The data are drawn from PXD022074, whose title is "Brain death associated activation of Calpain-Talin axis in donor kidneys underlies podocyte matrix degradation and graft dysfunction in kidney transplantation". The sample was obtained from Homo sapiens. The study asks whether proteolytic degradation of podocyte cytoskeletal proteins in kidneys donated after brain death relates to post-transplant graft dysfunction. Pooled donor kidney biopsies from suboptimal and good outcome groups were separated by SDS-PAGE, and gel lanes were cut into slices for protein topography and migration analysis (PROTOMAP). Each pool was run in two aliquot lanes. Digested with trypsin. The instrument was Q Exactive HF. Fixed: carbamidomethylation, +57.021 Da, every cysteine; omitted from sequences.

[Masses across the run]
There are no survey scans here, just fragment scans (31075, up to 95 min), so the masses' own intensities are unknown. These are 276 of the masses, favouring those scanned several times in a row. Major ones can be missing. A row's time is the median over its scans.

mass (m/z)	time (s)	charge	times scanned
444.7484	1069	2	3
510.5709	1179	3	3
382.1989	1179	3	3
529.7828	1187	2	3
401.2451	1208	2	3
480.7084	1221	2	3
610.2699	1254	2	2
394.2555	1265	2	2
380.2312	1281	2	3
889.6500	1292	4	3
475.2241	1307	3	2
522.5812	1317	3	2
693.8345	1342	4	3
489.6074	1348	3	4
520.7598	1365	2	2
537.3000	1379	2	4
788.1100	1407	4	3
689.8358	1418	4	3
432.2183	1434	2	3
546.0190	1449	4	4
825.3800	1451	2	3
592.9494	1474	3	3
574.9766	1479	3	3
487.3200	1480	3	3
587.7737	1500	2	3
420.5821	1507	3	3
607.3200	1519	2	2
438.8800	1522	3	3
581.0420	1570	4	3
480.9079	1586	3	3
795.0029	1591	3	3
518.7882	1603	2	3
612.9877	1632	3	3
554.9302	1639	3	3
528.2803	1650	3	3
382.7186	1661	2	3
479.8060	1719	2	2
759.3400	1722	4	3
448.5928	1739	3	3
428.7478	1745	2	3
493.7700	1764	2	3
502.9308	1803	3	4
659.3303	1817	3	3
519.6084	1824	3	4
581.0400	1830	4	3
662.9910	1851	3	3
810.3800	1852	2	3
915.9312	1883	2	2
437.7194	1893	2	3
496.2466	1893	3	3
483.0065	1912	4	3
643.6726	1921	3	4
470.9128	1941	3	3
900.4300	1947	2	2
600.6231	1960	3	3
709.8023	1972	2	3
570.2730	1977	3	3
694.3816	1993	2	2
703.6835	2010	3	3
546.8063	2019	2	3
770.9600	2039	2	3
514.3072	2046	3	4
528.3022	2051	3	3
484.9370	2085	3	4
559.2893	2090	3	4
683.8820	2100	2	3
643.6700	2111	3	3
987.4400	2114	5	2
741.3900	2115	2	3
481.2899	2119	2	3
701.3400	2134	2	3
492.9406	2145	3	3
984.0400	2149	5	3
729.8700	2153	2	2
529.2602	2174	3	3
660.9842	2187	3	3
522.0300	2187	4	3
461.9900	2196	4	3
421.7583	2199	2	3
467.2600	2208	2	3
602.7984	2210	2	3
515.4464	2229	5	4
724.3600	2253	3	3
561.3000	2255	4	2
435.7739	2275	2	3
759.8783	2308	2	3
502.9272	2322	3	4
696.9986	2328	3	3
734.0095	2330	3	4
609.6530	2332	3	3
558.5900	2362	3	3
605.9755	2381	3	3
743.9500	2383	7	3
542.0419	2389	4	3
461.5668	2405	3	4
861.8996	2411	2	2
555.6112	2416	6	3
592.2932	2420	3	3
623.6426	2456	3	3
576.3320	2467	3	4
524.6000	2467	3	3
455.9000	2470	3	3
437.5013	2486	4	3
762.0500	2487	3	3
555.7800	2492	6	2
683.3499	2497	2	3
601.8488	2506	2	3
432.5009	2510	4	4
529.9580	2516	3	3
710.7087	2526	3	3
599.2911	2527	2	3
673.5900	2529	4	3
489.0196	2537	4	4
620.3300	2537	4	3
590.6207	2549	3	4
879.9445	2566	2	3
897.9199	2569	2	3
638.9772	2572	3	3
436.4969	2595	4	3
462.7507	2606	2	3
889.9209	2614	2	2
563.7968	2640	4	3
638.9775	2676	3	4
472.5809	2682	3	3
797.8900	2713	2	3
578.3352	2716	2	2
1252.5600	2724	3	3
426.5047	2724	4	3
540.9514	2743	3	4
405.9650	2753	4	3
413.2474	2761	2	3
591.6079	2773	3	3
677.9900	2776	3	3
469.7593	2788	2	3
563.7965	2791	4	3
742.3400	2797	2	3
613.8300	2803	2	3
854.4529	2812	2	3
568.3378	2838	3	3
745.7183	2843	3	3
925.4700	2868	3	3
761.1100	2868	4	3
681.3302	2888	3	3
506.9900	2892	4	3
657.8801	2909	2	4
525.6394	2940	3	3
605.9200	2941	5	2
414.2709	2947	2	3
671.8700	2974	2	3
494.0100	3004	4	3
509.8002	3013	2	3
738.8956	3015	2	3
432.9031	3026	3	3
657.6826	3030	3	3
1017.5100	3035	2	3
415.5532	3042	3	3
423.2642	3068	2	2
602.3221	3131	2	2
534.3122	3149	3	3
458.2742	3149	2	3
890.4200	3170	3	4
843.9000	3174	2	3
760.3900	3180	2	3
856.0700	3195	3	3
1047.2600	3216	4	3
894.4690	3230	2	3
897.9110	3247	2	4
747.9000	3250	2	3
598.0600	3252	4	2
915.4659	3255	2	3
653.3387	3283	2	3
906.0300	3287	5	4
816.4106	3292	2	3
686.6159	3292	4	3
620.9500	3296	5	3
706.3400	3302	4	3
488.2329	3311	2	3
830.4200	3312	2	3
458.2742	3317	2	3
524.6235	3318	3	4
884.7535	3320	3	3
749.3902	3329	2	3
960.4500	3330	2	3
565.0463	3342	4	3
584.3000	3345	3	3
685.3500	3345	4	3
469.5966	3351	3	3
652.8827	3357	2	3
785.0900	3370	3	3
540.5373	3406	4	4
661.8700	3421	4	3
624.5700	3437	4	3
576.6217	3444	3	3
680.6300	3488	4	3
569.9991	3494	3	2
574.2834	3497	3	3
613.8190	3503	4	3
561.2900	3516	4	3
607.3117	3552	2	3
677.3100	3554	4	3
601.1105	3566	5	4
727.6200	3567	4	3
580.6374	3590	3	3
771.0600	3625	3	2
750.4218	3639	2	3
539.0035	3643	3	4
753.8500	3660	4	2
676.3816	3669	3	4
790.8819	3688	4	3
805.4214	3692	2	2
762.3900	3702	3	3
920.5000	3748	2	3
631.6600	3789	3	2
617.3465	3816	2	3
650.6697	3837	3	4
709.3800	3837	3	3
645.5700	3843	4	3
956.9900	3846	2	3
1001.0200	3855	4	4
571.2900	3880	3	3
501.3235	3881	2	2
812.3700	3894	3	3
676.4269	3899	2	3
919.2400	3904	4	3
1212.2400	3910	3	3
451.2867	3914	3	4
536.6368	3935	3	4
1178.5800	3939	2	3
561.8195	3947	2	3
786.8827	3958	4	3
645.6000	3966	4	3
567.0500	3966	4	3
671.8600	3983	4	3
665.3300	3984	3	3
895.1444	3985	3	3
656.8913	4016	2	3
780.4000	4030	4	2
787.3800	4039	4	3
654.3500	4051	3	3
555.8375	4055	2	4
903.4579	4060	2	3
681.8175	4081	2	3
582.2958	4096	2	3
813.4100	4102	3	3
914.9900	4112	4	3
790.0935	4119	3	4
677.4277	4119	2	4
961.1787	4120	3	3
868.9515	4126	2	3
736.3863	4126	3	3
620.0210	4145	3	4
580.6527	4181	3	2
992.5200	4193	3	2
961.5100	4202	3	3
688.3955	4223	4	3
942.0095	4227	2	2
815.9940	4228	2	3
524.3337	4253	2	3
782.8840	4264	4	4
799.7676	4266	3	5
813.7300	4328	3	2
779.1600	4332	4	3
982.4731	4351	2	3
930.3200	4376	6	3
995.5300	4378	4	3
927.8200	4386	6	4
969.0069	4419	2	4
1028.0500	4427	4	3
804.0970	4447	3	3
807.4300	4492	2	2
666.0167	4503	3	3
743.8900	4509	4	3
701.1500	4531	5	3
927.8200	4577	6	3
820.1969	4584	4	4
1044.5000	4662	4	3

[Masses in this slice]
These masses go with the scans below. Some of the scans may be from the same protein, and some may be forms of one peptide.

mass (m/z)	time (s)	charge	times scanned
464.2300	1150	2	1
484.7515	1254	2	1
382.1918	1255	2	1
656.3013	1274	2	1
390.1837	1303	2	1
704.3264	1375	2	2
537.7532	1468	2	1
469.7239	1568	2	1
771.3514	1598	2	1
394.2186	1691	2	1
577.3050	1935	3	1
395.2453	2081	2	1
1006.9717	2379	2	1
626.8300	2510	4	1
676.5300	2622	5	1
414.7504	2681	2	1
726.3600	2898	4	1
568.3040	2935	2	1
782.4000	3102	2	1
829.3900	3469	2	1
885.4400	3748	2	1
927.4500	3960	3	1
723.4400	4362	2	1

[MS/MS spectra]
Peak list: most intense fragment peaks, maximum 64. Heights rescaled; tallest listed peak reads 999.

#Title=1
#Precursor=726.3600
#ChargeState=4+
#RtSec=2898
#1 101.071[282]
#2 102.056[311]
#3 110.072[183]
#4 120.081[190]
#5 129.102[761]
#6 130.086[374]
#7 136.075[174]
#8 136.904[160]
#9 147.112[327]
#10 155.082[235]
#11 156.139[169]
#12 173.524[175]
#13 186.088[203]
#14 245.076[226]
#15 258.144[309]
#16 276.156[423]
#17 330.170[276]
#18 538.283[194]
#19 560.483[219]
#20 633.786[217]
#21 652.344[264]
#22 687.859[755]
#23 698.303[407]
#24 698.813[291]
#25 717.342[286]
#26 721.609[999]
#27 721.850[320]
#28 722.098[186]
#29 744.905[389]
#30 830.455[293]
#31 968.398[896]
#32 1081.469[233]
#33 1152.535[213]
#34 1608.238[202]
Sequence: not identified

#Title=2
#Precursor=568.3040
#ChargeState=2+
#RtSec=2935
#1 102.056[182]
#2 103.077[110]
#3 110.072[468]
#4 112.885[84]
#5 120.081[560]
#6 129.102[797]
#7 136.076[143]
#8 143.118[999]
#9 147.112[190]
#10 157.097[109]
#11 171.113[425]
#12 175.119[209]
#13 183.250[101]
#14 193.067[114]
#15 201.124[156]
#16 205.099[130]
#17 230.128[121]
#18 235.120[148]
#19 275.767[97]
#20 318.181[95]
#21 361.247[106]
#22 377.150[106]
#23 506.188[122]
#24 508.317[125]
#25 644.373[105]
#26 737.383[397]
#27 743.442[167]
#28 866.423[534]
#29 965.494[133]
Sequence: GLVENDFLTK
Reliability: 99%
From: Myotubularin-related protein 13 (SBF2, Q86WG5)
Identified fragments: a2+ at 143.118 | y1-H2O+ at 129.102 | imm. F at 120.081 | y7+ at 866.423 | b2+ at 171.113 | y6+ at 737.383 | y1+ at 147.112 | imm. E at 102.056 | y8+ at 965.494 | y4+ at 508.317 | int(ENDF) at 506.188 | y3+ at 361.247

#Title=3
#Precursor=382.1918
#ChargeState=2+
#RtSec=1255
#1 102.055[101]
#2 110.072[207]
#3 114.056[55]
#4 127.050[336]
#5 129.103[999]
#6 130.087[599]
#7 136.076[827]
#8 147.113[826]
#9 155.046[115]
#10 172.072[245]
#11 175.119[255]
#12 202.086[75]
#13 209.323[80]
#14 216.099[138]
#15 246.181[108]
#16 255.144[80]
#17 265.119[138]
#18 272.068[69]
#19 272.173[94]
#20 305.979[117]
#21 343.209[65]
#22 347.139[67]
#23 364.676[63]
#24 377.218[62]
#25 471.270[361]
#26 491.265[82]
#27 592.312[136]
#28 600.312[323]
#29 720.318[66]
Sequence: GNTNMVK
Reliability: 99%
From: Ankyrin-2 (ANK2, Q01484)
Identified fragments: y1-H2O+ at 129.103 | y1+ at 147.113 | y1-NH3+ at 130.087 | b2+ at 172.072 | y5+ at 592.312 | b2-NH3+ at 155.046 | y2+ at 246.181 | y4+ at 491.265 | int(TNM) at 347.139 | y3+ at 377.218

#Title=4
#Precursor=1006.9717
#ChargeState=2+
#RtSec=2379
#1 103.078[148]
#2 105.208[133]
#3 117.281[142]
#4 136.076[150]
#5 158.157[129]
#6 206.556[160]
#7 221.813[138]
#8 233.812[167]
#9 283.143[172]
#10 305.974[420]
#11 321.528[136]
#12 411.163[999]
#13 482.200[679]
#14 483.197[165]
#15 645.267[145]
Sequence: [Gln->pyro-Glu]-QANGGAYQKPTKQEEFYA
Reliability: 60%
From: Syndecan-1 (SDC1, P18827), if the peptide is right
Identified fragments: b5+ at 411.163 | b6+ at 482.200 | imm. Y at 136.076 | b7+ at 645.267

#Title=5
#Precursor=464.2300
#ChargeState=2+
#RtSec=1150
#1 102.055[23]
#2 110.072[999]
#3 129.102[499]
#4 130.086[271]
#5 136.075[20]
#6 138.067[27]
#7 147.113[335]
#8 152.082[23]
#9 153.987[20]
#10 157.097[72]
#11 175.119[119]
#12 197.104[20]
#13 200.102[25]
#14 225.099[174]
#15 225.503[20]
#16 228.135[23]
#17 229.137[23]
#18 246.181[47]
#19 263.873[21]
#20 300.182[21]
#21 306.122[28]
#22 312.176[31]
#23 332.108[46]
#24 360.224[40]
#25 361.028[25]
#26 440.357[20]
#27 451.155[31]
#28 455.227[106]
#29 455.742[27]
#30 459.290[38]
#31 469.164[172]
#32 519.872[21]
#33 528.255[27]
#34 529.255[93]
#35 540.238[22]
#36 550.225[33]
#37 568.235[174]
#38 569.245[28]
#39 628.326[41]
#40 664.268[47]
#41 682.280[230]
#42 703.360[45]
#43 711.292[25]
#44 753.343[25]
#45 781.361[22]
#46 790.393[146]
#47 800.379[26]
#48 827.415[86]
Sequence: HSEDVNVK
Reliability: 99%
From: Monocarboxylate transporter 2 (SLC16A7, O60669)
Identified fragments: imm. H at 110.072 | y1-H2O+ at 129.102 | y1+ at 147.113 | y1-NH3+ at 130.086 | b6+ at 682.280 | b5+ at 568.235 | b2+ at 225.099 | b4+ at 469.164 | y7+ at 790.393 | p-H2O++ at 455.227 | y2+ at 246.181 | b6-H2O+ at 664.268 | int(SED) at 332.108 | y6+ at 703.360 | y3+ at 360.224 | y4+ at 459.290 | b5-H2O+ at 550.225 | b4-H2O+ at 451.155 | imm. E at 102.055 | b7+ at 781.361 | a5+ at 540.238 | a2+ at 197.104

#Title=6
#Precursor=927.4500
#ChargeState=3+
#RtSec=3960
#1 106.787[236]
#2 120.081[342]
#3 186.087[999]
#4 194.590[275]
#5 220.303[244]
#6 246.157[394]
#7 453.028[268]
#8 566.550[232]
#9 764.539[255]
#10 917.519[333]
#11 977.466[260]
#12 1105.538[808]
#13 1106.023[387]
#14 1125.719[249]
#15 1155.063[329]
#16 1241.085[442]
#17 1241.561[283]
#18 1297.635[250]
Sequence: GQLGDVGALDTVWRELQDAQEHDAR at M+1
Reliability: 60%
From: Tyrosine-protein phosphatase non-receptor type 23 (PTPN23, Q9H3S7), if the peptide is right
Identified fragments: b2+ at 186.087 | y19++ at 1105.538 | y22++ at 1241.085 | y2+ at 246.157 | y20++ at 1155.063 | y23++ at 1297.635

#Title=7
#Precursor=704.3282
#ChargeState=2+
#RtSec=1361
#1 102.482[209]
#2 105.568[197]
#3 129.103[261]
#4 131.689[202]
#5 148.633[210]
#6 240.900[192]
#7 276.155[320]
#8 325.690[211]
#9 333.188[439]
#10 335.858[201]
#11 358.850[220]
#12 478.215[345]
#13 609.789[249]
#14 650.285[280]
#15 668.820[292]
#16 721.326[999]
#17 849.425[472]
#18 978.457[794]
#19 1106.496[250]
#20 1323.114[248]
Sequence: ATEQEKAAMDSAR
Reliability: 99%
From: Proteasome adapter and scaffold protein ECM29 (ECPAS, Q5VYK3)
Identified fragments: y7+ at 721.326 | y9+ at 978.457 | y8+ at 849.425 | y3+ at 333.188 | y12++ at 668.820 | y6+ at 650.285

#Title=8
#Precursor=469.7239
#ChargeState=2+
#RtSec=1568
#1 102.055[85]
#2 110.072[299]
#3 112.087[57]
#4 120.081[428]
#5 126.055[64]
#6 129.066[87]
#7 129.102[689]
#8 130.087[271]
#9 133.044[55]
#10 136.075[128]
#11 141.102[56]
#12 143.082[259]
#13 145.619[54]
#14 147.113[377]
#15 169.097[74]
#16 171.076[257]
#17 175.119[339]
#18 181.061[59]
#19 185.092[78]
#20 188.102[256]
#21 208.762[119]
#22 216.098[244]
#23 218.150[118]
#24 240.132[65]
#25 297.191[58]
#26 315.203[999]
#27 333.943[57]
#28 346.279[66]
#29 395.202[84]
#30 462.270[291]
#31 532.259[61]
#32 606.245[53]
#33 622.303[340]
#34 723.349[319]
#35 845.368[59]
Sequence: NTTCFPAK
Reliability: 99%
From: Kynurenine 3-monooxygenase (KMO, O15229)
Identified fragments: y3+ at 315.203 | y1-H2O+ at 129.102 | imm. F at 120.081 | y1+ at 147.113 | y5+ at 622.303 | y6+ at 723.349 | y4+ at 462.270 | y1-NH3+ at 130.087 | a2+ at 188.102 | b2+ at 216.098 | y2+ at 218.150 | int(PA) at 169.097 | y3-H2O+ at 297.191 | int(PA-CO) at 141.102 | imm. C(cam) at 133.044

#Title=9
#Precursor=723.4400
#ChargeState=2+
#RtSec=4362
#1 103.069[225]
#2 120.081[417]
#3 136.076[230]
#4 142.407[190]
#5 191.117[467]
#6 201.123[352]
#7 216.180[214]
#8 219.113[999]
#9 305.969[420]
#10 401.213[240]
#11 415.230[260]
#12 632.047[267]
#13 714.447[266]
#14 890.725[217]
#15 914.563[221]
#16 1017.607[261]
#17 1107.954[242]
Sequence: AFVTLTVLNILNK
Reliability: 90%
From: ATP-binding cassette sub-family C member 6 (ABCC6, O95255)
Identified fragments: b2+ at 219.113 | a2+ at 191.117 | imm. F at 120.081 | int(VT) at 201.123 | y6+ at 714.447 | b4-H2O+ at 401.213 | y8+ at 914.563

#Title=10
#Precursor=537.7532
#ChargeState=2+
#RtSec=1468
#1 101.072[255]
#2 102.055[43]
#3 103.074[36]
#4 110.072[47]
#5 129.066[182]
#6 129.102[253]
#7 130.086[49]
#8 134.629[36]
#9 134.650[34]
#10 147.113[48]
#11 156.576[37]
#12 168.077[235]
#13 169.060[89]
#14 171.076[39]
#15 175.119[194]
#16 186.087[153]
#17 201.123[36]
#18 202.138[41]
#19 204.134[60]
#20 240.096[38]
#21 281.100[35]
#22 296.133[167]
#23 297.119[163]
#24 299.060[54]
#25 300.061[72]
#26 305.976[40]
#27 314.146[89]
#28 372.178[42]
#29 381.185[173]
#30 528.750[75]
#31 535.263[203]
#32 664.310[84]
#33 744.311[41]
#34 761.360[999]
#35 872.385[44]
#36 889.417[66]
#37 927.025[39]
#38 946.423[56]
Sequence: QGQPESCLR
Reliability: 99%
From: Solute carrier family 22 member 6 (SLC22A6, Q4U2R8)
Identified fragments: y6+ at 761.360 | a1+ at 101.072 | b2-H2O+ at 168.077 | y4+ at 535.263 | y1+ at 175.119 | y6++ at 381.185 | b3-H2O+ at 296.133 | b3-NH3+ at 297.119 | b2+ at 186.087 | b3+ at 314.146 | b2-NH3+ at 169.060 | y5+ at 664.310 | p-H2O++ at 528.750 | y7+ at 889.417 | y7-NH3+ at 872.385 | imm. E at 102.055 | y6-H2O++ at 372.178

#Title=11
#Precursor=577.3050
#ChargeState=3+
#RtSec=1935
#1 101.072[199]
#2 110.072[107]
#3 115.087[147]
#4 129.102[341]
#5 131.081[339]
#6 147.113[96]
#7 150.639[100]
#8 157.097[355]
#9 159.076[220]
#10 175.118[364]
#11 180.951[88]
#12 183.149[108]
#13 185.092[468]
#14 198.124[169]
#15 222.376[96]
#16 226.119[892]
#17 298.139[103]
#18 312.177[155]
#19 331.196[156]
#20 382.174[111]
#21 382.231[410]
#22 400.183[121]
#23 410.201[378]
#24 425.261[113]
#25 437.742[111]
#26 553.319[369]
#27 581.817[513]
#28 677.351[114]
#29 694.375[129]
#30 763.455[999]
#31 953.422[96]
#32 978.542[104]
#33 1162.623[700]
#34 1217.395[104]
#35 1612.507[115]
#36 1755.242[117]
Sequence: ASPSPQPSSQPLQIHR
Reliability: 99%
From: Echinoderm microtubule-associated protein-like 4 (EML4, Q9HC35)
Identified fragments: y6+ at 763.455 | int(PQ) at 226.119 | y10+ at 1162.623 | y10++ at 581.817 | int(SP) at 185.092 | y6++ at 382.231 | int(PSPQ) at 410.201 | y4+ at 553.319 | y1+ at 175.118 | int(SP-CO) at 157.097 | a2+ at 131.081 | b2+ at 159.076 | imm. Q at 101.072 | int(PQ-CO) at 198.124 | y2+ at 312.177 | y12++ at 694.375 | int(QPSS) at 400.183 | y3+ at 425.261 | imm. H at 110.072 | y8+ at 978.542

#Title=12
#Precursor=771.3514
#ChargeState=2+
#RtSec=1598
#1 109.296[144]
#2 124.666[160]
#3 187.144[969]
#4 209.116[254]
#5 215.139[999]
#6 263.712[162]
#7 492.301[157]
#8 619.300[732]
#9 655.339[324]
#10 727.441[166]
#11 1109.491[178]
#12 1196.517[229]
Sequence: TLMSSGQM[Oxidation]APSSSNK
Reliability: 90%
From: Proteasome adapter and scaffold protein ECM29 (ECPAS, Q5VYK3)
Identified fragments: b2+ at 215.139 | a2+ at 187.144 | y6+ at 619.300 | y12+ at 1196.517 | y11+ at 1109.491

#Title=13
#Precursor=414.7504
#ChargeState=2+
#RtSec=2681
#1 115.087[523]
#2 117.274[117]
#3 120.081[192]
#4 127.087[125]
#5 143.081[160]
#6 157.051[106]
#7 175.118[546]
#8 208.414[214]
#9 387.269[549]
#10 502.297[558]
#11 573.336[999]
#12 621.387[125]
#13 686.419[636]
Sequence: AALADVLR
Reliability: 99%
From: Echinoderm microtubule-associated protein-like 4 (EML4, Q9HC35)
Identified fragments: y5+ at 573.336 | y6+ at 686.419 | y4+ at 502.297 | y3+ at 387.269 | y1+ at 175.118 | a2+ at 115.087 | b2+ at 143.081

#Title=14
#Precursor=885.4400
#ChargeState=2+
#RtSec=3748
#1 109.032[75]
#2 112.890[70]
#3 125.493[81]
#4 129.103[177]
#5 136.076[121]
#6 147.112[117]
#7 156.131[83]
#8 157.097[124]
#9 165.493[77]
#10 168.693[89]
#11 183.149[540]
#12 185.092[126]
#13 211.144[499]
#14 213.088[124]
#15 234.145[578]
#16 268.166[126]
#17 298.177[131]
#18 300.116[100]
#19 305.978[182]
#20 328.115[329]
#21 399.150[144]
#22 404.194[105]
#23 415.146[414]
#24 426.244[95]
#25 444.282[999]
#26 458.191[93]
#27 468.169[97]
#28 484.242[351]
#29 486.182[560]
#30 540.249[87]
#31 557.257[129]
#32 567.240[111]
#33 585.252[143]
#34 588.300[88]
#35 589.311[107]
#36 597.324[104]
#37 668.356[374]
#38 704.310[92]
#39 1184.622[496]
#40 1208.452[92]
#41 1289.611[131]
Sequence: unknown

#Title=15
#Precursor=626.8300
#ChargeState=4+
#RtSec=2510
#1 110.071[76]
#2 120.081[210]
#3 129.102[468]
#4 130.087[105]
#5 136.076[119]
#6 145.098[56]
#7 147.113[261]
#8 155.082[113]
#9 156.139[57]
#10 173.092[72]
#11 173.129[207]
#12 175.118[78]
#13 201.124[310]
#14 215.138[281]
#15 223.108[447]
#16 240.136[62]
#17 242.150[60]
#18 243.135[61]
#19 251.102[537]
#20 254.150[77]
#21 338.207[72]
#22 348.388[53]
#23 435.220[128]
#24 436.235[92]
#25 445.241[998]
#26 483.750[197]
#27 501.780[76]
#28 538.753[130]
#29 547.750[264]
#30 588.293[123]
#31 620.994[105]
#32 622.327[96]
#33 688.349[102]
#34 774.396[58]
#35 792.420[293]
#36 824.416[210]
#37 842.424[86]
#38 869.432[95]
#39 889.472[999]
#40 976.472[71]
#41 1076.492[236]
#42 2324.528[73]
Sequence: ELIQKDDITASLVTTDHSEMKK at M+2
Reliability: 90%
From: Tyrosine-protein phosphatase non-receptor type 23 (PTPN23, Q9H3S7)
Identified fragments: y1-H2O+ at 129.102 | a2+ at 215.138 | y1+ at 147.113 | y9+ at 1076.492 | b7-H2O+ at 824.416 | y9++ at 538.753 | y10++ at 588.293 | y1-NH3+ at 130.087 | y12++ at 688.349 | y5+ at 622.327 | b7+ at 842.424 | imm. H at 110.071 | b3-H2O+ at 338.207 | b2+ at 243.135 | y14++ at 774.396

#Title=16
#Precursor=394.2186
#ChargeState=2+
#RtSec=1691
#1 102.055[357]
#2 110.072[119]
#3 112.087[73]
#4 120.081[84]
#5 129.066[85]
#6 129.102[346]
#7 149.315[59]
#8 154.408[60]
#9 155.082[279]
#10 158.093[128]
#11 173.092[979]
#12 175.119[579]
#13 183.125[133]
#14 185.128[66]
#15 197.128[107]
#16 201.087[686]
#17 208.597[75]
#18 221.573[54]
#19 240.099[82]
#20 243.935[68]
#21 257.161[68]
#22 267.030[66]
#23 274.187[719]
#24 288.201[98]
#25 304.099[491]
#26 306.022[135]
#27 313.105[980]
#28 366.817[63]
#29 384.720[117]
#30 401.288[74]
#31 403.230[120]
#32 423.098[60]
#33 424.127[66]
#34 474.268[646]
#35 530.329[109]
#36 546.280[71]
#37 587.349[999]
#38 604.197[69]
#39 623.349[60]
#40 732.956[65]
Sequence: AELAEVR
Reliability: 99%
From: Tyrosine-protein phosphatase non-receptor type 23 (PTPN23, Q9H3S7) (or a close relative)
Identified fragments: y5+ at 587.349 | a2+ at 173.092 | y2+ at 274.187 | b2+ at 201.087 | y4+ at 474.268 | y1+ at 175.119 | imm. E at 102.055 | y1-NH3+ at 158.093 | y3+ at 403.230 | imm. R-NH3 at 112.087 | y2-NH3+ at 257.161 | int(LA) at 185.128

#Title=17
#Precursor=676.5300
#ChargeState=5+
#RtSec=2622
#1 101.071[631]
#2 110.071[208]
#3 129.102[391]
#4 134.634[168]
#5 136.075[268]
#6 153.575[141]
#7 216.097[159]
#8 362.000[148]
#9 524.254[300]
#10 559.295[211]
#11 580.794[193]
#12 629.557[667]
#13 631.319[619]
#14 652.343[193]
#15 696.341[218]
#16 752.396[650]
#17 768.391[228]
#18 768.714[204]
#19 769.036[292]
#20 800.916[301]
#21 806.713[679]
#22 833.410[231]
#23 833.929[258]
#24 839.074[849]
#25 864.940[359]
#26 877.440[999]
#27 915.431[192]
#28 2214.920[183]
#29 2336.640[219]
Sequence: VSSSCLDLPDSTEEKGAPIETLGYHSASNRR at M+2
Reliability: 90%
From: Regulation of nuclear pre-mRNA domain-containing protein 2 (RPRD2, Q5VT52)
Identified fragments: y23+++ at 839.074 | y22+++ at 806.713 | y13++ at 752.396 | y11++ at 631.319 | y16++ at 864.940 | y14++ at 800.916 | y9++ at 524.254 | imm. Y at 136.075 | y21+++ at 768.391 | imm. H at 110.071 | y10++ at 580.794

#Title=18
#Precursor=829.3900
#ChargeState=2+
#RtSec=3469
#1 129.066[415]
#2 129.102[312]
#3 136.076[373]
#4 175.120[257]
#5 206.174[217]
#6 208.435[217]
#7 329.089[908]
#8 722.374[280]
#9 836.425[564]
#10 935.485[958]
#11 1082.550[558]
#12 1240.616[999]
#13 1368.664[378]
Sequence: ECGAGTFVNFASLER
Reliability: 99%
From: Receptor-type tyrosine-protein phosphatase O (PTPRO, Q16827)
Identified fragments: y11+ at 1240.616 | y8+ at 935.485 | b3-H2O+ at 329.089 | y9+ at 1082.550 | int(GA) at 129.066 | y13+ at 1368.664 | y6+ at 722.374 | y1+ at 175.120

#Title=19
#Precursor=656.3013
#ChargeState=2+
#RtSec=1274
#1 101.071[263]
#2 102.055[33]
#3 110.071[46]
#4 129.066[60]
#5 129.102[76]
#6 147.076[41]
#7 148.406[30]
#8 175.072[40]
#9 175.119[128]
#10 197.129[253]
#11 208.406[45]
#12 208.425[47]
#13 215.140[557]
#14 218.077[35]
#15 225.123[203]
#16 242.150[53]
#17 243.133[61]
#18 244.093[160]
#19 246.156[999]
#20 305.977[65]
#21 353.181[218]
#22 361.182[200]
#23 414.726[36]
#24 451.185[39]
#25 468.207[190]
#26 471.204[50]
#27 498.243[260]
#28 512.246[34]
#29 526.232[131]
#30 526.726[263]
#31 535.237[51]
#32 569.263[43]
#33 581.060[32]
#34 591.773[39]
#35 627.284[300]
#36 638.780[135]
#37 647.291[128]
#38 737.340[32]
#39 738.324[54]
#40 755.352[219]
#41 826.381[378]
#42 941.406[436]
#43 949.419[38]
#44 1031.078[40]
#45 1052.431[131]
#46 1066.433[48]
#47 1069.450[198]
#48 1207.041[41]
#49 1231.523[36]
Sequence: ELQDAQEHDAR
Reliability: 99%
From: Tyrosine-protein phosphatase non-receptor type 23 (PTPN23, Q9H3S7)
Identified fragments: y2+ at 246.156 | a2+ at 215.140 | y8+ at 941.406 | y7+ at 826.381 | y5+ at 627.284 | imm. Q at 101.071 | y9-NH3++ at 526.726 | y4+ at 498.243 | y6+ at 755.352 | b3-H2O+ at 353.181 | b2-H2O+ at 225.123 | y3+ at 361.182 | y9+ at 1069.450 | b4-H2O+ at 468.207 | int(QD) at 244.093 | y9-NH3+ at 1052.431 | y9-H2O++ at 526.232 | y1+ at 175.119 | p-H2O++ at 647.291 | b2+ at 243.133 | y6-NH3+ at 738.324 | int(LQ) at 242.150 | y9++ at 535.237 | y8++ at 471.204 | b9+ at 1066.433 | imm. H at 110.071 | y10++ at 591.773 | a1+ at 102.055 | y6-H2O+ at 737.340

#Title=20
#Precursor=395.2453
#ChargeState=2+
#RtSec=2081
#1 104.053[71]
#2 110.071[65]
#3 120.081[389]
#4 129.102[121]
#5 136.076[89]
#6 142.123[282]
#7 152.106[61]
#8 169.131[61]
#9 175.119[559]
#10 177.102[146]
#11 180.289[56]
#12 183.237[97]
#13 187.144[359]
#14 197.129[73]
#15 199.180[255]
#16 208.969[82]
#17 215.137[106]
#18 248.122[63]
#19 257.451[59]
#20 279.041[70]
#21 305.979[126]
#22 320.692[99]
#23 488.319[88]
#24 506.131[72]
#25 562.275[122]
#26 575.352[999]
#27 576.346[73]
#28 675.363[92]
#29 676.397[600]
Sequence: LTSSILR
Reliability: 95%
From: ATP-binding cassette sub-family C member 6 (ABCC6, O95255)
Identified fragments: y5+ at 575.352 | y6+ at 676.397 | y1+ at 175.119 | a2+ at 187.144 | b2+ at 215.137 | y4+ at 488.319 | b2-H2O+ at 197.129

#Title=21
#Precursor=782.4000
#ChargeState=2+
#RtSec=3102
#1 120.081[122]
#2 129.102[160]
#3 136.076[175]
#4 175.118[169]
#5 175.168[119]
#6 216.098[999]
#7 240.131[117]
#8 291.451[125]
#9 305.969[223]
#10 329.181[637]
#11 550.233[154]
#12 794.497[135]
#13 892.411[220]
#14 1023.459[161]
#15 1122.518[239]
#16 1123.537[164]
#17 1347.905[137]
Sequence: SQIIVMLTQCNEK
Reliability: 99%
From: Receptor-type tyrosine-protein phosphatase O (PTPRO, Q16827)
Identified fragments: b2+ at 216.098 | b3+ at 329.181 | y9+ at 1122.518 | y7+ at 892.411 | y8+ at 1023.459 | y1-H2O+ at 129.102 | y4+ at 550.233

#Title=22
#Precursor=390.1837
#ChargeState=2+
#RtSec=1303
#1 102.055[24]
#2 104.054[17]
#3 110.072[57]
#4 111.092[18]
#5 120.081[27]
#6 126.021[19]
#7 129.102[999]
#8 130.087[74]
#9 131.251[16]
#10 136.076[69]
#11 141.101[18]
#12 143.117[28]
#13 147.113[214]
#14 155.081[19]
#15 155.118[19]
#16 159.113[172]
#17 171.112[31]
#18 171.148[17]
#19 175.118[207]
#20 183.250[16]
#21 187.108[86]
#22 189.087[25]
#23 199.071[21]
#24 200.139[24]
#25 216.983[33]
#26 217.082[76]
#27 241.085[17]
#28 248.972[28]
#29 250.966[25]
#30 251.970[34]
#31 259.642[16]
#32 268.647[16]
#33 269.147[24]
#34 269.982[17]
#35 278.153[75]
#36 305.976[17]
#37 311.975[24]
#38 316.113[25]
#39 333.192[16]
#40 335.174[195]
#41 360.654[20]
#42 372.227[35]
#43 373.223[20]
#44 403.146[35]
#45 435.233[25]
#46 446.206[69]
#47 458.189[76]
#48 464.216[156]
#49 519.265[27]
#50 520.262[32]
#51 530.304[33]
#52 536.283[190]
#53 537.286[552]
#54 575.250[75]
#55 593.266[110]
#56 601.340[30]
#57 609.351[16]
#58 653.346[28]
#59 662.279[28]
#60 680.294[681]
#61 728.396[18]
Sequence: VSEEGMK
Reliability: 99%
From: Tyrosine-protein phosphatase non-receptor type 23 (PTPN23, Q9H3S7)
Identified fragments: y1-H2O+ at 129.102 | y6+ at 680.294 | y1+ at 147.113 | y3+ at 335.174 | a2+ at 159.113 | y4+ at 464.216 | y5+ at 593.266 | b2+ at 187.108 | y5-H2O+ at 575.250 | y2+ at 278.153 | y1-NH3+ at 130.087 | y4-H2O+ at 446.206 | int(SEEG) at 403.146 | y6-H2O+ at 662.279 | int(EEG) at 316.113 | imm. E at 102.055 | imm. M at 104.054

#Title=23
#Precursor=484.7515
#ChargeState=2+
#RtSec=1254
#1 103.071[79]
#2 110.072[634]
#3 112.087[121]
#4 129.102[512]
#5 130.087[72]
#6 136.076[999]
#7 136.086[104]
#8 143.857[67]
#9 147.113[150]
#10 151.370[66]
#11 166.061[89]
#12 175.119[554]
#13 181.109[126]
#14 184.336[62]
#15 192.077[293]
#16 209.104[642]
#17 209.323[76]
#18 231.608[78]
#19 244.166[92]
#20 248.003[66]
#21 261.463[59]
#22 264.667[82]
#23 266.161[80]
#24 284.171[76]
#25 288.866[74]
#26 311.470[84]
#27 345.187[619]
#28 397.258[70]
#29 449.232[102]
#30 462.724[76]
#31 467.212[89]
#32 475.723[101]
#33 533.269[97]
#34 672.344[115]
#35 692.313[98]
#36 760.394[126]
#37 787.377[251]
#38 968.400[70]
Sequence: AHAEYLHK
Reliability: 99%
From: Gamma-tubulin complex component 6 (TUBGCP6, Q96RT7)
Identified fragments: imm. Y at 136.076 | b2+ at 209.104 | imm. H at 110.072 | y5++ at 345.187 | y1-H2O+ at 129.102 | y1+ at 147.113 | a2+ at 181.109 | y6+ at 760.394 | y5-NH3+ at 672.344 | y7++ at 449.232 | y2-H2O+ at 266.161 | y2+ at 284.171 | y1-NH3+ at 130.087 | y3+ at 397.258

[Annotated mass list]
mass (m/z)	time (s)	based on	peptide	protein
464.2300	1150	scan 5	HSEDVNVK	SLC16A7
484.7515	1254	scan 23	AHAEYLHK	TUBGCP6
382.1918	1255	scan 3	GNTNMVK	ANK2
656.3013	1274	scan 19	ELQDAQEHDAR	PTPN23
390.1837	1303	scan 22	VSEEGMK	PTPN23
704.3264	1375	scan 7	ATEQEKAAMDSAR	ECPAS
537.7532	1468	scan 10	QGQPESCLR	SLC22A6
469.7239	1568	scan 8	NTTCFPAK	KMO
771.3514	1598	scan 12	TLMSSGQM[Oxidation]APSSSNK	ECPAS
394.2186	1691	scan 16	AELAEVR	PTPN23 (or a close relative)
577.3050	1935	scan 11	ASPSPQPSSQPLQIHR	EML4
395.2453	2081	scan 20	LTSSILR	ABCC6
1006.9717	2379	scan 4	[Gln->pyro-Glu]-QANGGAYQKPTKQEEFYA (uncertain)	SDC1, if the peptide is right
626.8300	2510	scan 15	ELIQKDDITASLVTTDHSEMKK at M+2	PTPN23
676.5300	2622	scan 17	VSSSCLDLPDSTEEKGAPIETLGYHSASNRR at M+2	RPRD2
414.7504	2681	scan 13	AALADVLR	EML4
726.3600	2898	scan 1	unassigned	-
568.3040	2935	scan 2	GLVENDFLTK	SBF2
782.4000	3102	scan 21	SQIIVMLTQCNEK	PTPRO
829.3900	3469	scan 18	ECGAGTFVNFASLER	PTPRO
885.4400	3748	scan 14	unassigned	-
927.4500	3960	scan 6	GQLGDVGALDTVWRELQDAQEHDAR at M+1 (uncertain)	PTPN23, if the peptide is right
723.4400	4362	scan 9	AFVTLTVLNILNK	ABCC6

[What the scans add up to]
- Scans 7 and 12: 2 peptides of Proteasome adapter and scaffold protein ECM29 (ECPAS, Q5VYK3). These scans cover residues 632-646 and 1319-1331 of its 1845 residues.
- Scans 9 and 20: 2 peptides of ATP-binding cassette sub-family C member 6 (ABCC6, O95255). These scans cover residues 490-496 and 567-579 of its 1503 residues.
- Scans 11 and 13: 2 peptides of Echinoderm microtubule-associated protein-like 4 (EML4, Q9HC35). These scans cover residues 43-50 and 143-158 of its 981 residues.
- Scans 15, 16, 19 and 22: 4 peptides of Tyrosine-protein phosphatase non-receptor type 23 (PTPN23, Q9H3S7). These scans cover residues 135-141, 489-495, 579-600 and 1197-1207 of its 1636 residues. 1 of the peptides could also come from a close relative. Scan 6 may belong here too.
- Scans 18 and 21: 2 peptides of Receptor-type tyrosine-protein phosphatase O (PTPRO, Q16827). These scans cover residues 854-868 and 1030-1042 of its 1216 residues.